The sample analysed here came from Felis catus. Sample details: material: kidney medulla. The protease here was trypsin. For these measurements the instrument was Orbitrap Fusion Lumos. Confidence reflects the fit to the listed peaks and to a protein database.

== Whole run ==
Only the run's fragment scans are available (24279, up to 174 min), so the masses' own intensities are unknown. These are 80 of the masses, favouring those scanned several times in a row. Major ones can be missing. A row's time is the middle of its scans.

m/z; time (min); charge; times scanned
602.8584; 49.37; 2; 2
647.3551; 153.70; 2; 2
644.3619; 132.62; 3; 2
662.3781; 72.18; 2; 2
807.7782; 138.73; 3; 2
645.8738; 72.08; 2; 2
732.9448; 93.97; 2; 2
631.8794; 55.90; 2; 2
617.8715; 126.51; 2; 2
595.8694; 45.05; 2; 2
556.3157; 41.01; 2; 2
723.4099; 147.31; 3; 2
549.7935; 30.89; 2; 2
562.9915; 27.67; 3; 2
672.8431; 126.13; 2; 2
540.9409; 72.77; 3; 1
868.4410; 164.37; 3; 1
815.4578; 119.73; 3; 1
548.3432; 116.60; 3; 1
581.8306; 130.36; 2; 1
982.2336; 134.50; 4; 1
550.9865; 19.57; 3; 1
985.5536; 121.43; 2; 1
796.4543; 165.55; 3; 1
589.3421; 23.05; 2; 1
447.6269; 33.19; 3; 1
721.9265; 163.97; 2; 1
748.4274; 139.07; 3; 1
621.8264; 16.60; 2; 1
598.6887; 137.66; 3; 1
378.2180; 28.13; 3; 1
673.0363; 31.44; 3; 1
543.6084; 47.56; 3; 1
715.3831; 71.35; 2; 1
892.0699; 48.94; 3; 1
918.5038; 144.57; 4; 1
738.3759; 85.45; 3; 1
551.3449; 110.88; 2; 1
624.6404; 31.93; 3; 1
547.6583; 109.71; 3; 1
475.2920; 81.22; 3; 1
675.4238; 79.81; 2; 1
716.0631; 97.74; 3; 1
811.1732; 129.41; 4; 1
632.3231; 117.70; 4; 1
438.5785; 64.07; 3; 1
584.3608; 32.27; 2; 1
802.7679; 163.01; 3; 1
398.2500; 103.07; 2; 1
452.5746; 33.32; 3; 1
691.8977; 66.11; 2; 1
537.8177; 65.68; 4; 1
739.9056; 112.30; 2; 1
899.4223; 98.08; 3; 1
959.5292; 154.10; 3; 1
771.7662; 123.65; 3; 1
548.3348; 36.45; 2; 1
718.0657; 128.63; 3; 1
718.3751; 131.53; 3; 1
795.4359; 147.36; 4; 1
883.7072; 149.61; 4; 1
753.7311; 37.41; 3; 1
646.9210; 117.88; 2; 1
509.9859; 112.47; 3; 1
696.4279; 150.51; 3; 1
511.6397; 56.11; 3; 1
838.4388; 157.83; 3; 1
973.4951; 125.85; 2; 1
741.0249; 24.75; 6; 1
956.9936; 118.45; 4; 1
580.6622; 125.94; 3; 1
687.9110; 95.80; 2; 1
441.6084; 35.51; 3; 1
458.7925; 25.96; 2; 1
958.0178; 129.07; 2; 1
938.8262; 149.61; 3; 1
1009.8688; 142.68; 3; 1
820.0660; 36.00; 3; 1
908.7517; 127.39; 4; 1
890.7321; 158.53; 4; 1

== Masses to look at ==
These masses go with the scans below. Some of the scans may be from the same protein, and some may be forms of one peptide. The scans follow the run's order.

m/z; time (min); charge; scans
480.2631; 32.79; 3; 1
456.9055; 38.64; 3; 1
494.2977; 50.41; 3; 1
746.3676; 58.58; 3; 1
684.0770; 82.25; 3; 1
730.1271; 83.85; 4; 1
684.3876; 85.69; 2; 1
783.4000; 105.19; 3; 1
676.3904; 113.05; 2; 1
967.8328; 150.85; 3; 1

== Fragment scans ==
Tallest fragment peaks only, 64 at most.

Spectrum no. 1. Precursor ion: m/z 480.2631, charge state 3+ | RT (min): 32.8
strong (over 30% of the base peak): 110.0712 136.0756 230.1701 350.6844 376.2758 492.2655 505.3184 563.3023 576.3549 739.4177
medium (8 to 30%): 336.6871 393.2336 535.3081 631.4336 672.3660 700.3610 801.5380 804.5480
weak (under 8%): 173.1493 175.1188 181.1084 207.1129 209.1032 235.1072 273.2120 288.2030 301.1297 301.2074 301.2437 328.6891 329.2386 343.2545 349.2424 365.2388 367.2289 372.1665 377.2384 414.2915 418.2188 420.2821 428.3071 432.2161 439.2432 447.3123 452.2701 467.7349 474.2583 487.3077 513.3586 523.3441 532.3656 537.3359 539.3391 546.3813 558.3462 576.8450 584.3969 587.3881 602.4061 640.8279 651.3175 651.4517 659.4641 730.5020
First choice: (+229.16)-FDAHYAEK(+229.16)
Certainty: 99%
Marked peaks: {"376.2758": "y1", "505.3184": "y2", "576.3549": "y3", "739.4177": "y4", "474.2583": "y6(2+)", "377.2384": "b1", "492.2655": "b2", "563.3023": "b3", "700.3610": "b4", "350.6844": "b4(2+)", "432.2161": "b5(2+)", "467.7349": "b6(2+)", "487.3077": "y2-18", "558.3462": "y3-18", "349.2424": "a1", "535.3081": "a3", "672.3660": "a4", "181.1084": "internal-AH-28", "207.1129": "internal-YA-28", "209.1032": "internal-AH", "235.1072": "internal-YA", "301.1297": "internal-HY", "372.1665": "internal-AHY", "110.0712": "immonium H", "136.0756": "immonium Y", "230.1701": "whole tag"}

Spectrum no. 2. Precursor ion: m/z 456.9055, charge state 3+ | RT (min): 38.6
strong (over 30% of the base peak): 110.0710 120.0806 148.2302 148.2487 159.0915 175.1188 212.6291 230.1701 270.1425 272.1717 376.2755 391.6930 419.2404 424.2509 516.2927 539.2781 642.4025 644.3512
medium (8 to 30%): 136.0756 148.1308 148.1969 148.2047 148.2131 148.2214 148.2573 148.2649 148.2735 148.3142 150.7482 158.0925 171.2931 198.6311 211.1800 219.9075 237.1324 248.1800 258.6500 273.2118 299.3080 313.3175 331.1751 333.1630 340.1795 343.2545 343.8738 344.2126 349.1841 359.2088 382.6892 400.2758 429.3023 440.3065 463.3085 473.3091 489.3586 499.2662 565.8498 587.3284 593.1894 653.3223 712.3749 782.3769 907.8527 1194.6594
First choice: (+229.16)-GHDWGAPPFR
Certainty: 99%
Marked peaks: {"175.1188": "y1", "419.2404": "y3", "516.2927": "y4", "258.6500": "y4(2+)", "587.3284": "y5", "644.3512": "y6", "424.2509": "b2", "212.6291": "b2(2+)", "539.2781": "b3", "270.1425": "b3(2+)", "782.3769": "b5", "391.6930": "b5(2+)", "158.0925": "y1-17", "499.2662": "y4-17", "382.6892": "b5-18(2+)", "110.0710": "immonium H", "120.0806": "immonium F", "159.0915": "immonium W", "230.1701": "whole tag"}

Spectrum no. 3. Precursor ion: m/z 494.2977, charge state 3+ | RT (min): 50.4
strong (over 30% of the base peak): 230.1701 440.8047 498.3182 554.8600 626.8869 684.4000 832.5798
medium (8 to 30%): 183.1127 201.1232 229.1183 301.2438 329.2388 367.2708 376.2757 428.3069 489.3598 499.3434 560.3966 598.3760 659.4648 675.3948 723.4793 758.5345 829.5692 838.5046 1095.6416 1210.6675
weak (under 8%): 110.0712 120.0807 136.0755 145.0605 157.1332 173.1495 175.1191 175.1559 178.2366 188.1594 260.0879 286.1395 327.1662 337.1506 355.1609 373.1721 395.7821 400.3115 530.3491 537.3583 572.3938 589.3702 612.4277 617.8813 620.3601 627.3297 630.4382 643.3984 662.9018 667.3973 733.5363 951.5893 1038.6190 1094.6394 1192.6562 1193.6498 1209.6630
First choice: LDGSLDFK(+229.16)K(+229.16)
Certainty: 99%
Marked peaks: {"376.2757": "y1", "733.5363": "y2", "367.2708": "y2(2+)", "440.8047": "y3(2+)", "498.3182": "y4(2+)", "554.8600": "y5(2+)", "598.3760": "y6(2+)", "626.8869": "y7(2+)", "684.4000": "y8(2+)", "229.1183": "b2", "286.1395": "b3", "373.1721": "b4", "589.3702": "y6-18(2+)", "617.8813": "y7-18(2+)", "675.3948": "y8-18(2+)", "355.1609": "b4-18", "201.1232": "a2", "145.0605": "internal-GS", "260.0879": "internal-DGS", "620.3601": "internal-DFK(+229.16)", "120.0807": "immonium F", "230.1701": "whole tag"}

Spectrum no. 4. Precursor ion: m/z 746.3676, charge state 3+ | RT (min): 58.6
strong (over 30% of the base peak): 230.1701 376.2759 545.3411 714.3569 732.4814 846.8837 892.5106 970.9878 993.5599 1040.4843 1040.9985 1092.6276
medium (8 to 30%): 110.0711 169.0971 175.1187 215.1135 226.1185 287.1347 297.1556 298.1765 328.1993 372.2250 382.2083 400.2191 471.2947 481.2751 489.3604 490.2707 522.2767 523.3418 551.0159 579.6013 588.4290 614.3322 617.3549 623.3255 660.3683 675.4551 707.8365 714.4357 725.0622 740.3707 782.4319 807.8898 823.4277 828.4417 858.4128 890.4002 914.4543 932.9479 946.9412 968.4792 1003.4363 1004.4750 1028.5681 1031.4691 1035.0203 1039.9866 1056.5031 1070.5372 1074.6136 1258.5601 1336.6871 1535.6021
First choice: (+229.16)-YETSSTSASDRYDSLLGR
Certainty: 99%
Marked peaks: {"175.1187": "y1", "545.3411": "y5", "660.3683": "y6", "823.4277": "y7", "490.2707": "y8(2+)", "807.8898": "y15(2+)", "858.4128": "y16(2+)", "522.2767": "b2", "623.3255": "b3", "1056.5031": "b8", "1258.5601": "b10", "707.8365": "b11(2+)", "846.8837": "b13(2+)", "890.4002": "b14(2+)", "946.9412": "b15(2+)", "215.1135": "y2-17", "328.1993": "y3-17", "740.3707": "parent-18(3+)", "230.1701": "whole tag"}

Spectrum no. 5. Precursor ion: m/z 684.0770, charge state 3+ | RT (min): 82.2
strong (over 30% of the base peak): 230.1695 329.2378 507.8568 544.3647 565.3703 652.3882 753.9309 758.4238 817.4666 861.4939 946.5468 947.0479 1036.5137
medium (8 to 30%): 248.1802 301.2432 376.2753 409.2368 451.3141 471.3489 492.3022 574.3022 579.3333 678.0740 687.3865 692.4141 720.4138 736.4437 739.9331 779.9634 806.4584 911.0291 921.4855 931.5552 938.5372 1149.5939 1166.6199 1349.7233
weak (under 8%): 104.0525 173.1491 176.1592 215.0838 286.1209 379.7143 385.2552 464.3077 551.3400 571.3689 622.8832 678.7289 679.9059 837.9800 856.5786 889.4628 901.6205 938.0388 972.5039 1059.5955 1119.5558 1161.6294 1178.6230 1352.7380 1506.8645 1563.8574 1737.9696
First choice: (+229.16)-VYSLNDDLK(+229.16)PAK(+229.16)
Certainty: 99%
Marked peaks: {"376.2753": "y1", "544.3647": "y3", "901.6205": "y4", "451.3141": "y4(2+)", "507.8568": "y5(2+)", "565.3703": "y6(2+)", "622.8832": "y7(2+)", "679.9059": "y8(2+)", "736.4437": "y9(2+)", "779.9634": "y10(2+)", "861.4939": "y11(2+)", "329.2378": "b1", "492.3022": "b2", "579.3333": "b3", "692.4141": "b4", "806.4584": "b5", "921.4855": "b6", "1036.5137": "b7", "1149.5939": "b8", "1506.8645": "b9", "753.9309": "b9(2+)", "837.9800": "b11(2+)", "301.2432": "a1", "464.3077": "a2", "551.3400": "a3", "678.0740": "parent-18(3+)", "471.3489": "internal-LK(+229.16)", "230.1695": "whole tag"}

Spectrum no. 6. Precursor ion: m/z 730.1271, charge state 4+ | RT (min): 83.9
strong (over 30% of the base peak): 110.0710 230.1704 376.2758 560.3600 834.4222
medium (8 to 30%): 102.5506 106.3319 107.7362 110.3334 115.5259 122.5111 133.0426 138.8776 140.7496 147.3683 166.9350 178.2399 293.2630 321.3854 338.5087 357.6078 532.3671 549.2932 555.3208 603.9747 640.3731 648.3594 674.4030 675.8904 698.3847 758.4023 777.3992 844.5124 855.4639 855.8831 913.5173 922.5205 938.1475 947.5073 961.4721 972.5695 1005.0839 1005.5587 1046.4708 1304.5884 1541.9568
First choice: (+229.16)-MSTVEGIC(+57.02)TSGSQAIGHQGINPSK(+229.16)
Certainty: 99%
Marked peaks: {"376.2758": "y1", "560.3600": "y3", "674.4030": "y4", "844.5124": "y6", "972.5695": "y7", "555.3208": "y8(2+)", "640.3731": "y10(2+)", "675.8904": "y11(2+)", "855.4639": "y15(2+)", "549.2932": "b3", "648.3594": "b4", "777.3992": "b5", "834.4222": "b6", "947.5073": "b7", "110.0710": "immonium H", "133.0426": "immonium C(cam)", "230.1704": "whole tag"}

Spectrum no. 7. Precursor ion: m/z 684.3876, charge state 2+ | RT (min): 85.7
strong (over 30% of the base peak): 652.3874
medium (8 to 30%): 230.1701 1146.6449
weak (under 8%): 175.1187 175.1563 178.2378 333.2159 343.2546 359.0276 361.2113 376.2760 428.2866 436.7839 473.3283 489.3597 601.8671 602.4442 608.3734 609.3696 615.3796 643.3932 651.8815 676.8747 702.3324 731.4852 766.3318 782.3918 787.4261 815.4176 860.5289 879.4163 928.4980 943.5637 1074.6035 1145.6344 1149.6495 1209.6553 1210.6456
First choice: (+229.16)-MM(+15.99)EEILK(+229.16)
Certainty: 85%
Not ruled out: (+229.16)-M(+15.99)MEEILK(+229.16), probability 5%
Marked peaks (first sequence): {"376.2760": "y1", "489.3597": "y2", "602.4442": "y3", "731.4852": "y4", "860.5289": "y5", "361.2113": "b1", "766.3318": "b4", "879.4163": "b5", "943.5637": "y6-64", "702.3324": "b4-64", "815.4176": "b5-64", "928.4980": "b6-64", "333.2159": "a1", "652.3874": "parent-64(2+)", "230.1701": "whole tag"}

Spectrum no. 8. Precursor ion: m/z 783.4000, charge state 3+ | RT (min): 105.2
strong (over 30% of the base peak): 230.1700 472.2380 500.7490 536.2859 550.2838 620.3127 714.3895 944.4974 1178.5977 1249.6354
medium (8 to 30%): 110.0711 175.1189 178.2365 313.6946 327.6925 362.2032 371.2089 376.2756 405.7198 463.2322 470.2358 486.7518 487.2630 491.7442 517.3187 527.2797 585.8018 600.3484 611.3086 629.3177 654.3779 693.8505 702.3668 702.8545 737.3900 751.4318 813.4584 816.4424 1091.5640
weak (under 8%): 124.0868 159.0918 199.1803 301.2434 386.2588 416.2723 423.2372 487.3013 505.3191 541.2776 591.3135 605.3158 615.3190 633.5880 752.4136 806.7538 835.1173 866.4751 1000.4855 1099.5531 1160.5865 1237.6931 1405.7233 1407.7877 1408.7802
First choice: (+229.16)-SVTHSSDGVASFMVNLPSGAR
Certainty: 99%
Marked peaks: {"175.1189": "y1", "487.2630": "y5", "600.3484": "y6", "714.3895": "y7", "813.4584": "y8", "944.4974": "y9", "1091.5640": "y10", "1178.5977": "y11", "1249.6354": "y12", "1405.7233": "y14", "416.2723": "b2", "517.3187": "b3", "654.3779": "b4", "327.6925": "b4(2+)", "371.2089": "b5(2+)", "472.2380": "b7(2+)", "1000.4855": "b8", "500.7490": "b8(2+)", "1099.5531": "b9", "550.2838": "b9(2+)", "585.8018": "b10(2+)", "629.3177": "b11(2+)", "702.8545": "b12(2+)", "470.2358": "y5-17", "1160.5865": "y11-18", "362.2032": "b5-18(2+)", "405.7198": "b6-18(2+)", "463.2322": "b7-18(2+)", "491.7442": "b8-18(2+)", "541.2776": "b9-18(2+)", "620.3127": "b11-18(2+)", "693.8505": "b12-18(2+)", "110.0711": "immonium H", "230.1700": "whole tag"}

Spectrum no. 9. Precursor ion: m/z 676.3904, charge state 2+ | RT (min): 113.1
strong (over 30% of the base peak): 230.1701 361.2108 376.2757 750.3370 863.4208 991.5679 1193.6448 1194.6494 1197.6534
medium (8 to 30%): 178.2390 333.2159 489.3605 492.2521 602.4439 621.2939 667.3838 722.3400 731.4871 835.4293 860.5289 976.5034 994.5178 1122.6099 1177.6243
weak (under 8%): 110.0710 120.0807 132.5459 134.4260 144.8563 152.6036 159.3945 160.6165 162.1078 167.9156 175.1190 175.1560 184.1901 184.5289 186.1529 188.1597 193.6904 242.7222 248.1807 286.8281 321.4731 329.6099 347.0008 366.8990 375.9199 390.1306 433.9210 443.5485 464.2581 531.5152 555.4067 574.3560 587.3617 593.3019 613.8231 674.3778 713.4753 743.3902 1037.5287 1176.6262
Relative to scan 7, the neutral mass is about 15.99 Da lighter. The peaks in common include that scan's b1, y1, y2, y3, y4 and y5. Moved by the same mass: that scan's b4 to 750.3370, b5 to 863.4208.
First choice: (+229.16)-MMEEILK(+229.16)
Certainty: 99%
Marked peaks: {"376.2757": "y1", "489.3605": "y2", "602.4439": "y3", "731.4871": "y4", "860.5289": "y5", "991.5679": "y6", "361.2108": "b1", "492.2521": "b2", "621.2939": "b3", "750.3370": "b4", "863.4208": "b5", "976.5034": "b6", "713.4753": "y4-18", "333.2159": "a1", "464.2581": "a2", "593.3019": "a3", "722.3400": "a4", "835.4293": "a5", "667.3838": "parent-18(2+)", "390.1306": "internal-MEE", "230.1701": "whole tag"}

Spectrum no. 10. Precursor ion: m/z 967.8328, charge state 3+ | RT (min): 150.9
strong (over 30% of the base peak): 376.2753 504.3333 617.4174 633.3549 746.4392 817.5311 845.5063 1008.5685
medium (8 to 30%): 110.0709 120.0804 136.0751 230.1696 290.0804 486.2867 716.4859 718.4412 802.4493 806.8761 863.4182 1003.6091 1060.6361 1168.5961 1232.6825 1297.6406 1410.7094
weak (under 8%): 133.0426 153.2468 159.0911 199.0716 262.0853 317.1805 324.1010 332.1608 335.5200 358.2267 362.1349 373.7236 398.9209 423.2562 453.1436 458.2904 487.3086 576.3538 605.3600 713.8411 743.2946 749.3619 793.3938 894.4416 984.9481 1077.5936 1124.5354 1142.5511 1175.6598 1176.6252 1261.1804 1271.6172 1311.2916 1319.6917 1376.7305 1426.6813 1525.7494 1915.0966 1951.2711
First choice: (+229.16)-QQFLVYC(+57.02)EIDGSGN(+0.98)GWTVLQK(+229.16)
Certainty: 99%
Marked peaks: {"376.2753": "y1", "504.3333": "y2", "617.4174": "y3", "716.4859": "y4", "817.5311": "y5", "1003.6091": "y6", "1060.6361": "y7", "1175.6598": "y8", "1232.6825": "y9", "1376.7305": "y11", "358.2267": "b1", "486.2867": "b2", "633.3549": "b3", "746.4392": "b4", "845.5063": "b5", "1008.5685": "b6", "1168.5961": "b7", "1297.6406": "b8", "1525.7494": "b10", "487.3086": "y2-17", "458.2904": "a2", "605.3600": "a3", "718.4412": "a4", "262.0853": "internal-C(+57.02)E-28", "290.0804": "internal-C(+57.02)E", "324.1010": "internal-YC(+57.02)", "453.1436": "internal-YC(+57.02)E", "120.0804": "immonium F", "133.0426": "immonium C(cam)", "136.0751": "immonium Y", "159.0911": "immonium W", "230.1696": "whole tag"}

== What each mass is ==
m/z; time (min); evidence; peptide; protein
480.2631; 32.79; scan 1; (+229.16)-FDAHYAEK(+229.16); Sulfotransferase (A0ABI7ZWZ8)
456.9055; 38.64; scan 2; (+229.16)-GHDWGAPPFR; SUSD2
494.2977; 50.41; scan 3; LDGSLDFK(+229.16)K(+229.16); FGG
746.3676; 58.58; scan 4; (+229.16)-YETSSTSASDRYDSLLGR; PPP1R12A
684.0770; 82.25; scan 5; (+229.16)-VYSLNDDLK(+229.16)PAK(+229.16); Complement C5 (A0ABI7X0N2)
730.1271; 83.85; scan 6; (+229.16)-MSTVEGIC(+57.02)TSGSQAIGHQGINPSK(+229.16); Complement C5 (A0ABI7X0N2)
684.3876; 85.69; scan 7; (+229.16)-MM(+15.99)EEILK(+229.16) (site uncertain); FGG
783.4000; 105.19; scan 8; (+229.16)-SVTHSSDGVASFMVNLPSGAR; Complement C5 (A0ABI7X0N2)
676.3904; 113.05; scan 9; (+229.16)-MMEEILK(+229.16); FGG
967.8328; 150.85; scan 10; (+229.16)-QQFLVYC(+57.02)EIDGSGN(+0.98)GWTVLQK(+229.16); FGG

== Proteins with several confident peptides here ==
- Scans 3, 7, 9 and 10: 3 peptides of Fibrinogen C-terminal domain-containing protein (FGG, A0ABI7Z2I8). These scans cover residues 100-106, 187-207 and 209-217 of its 422 residues.
- Scans 5, 6 and 8: 3 peptides of Complement C5 (C5, A0ABI7X0N2). These scans cover residues 145-156, 409-429 and 860-883 of its 1680 residues.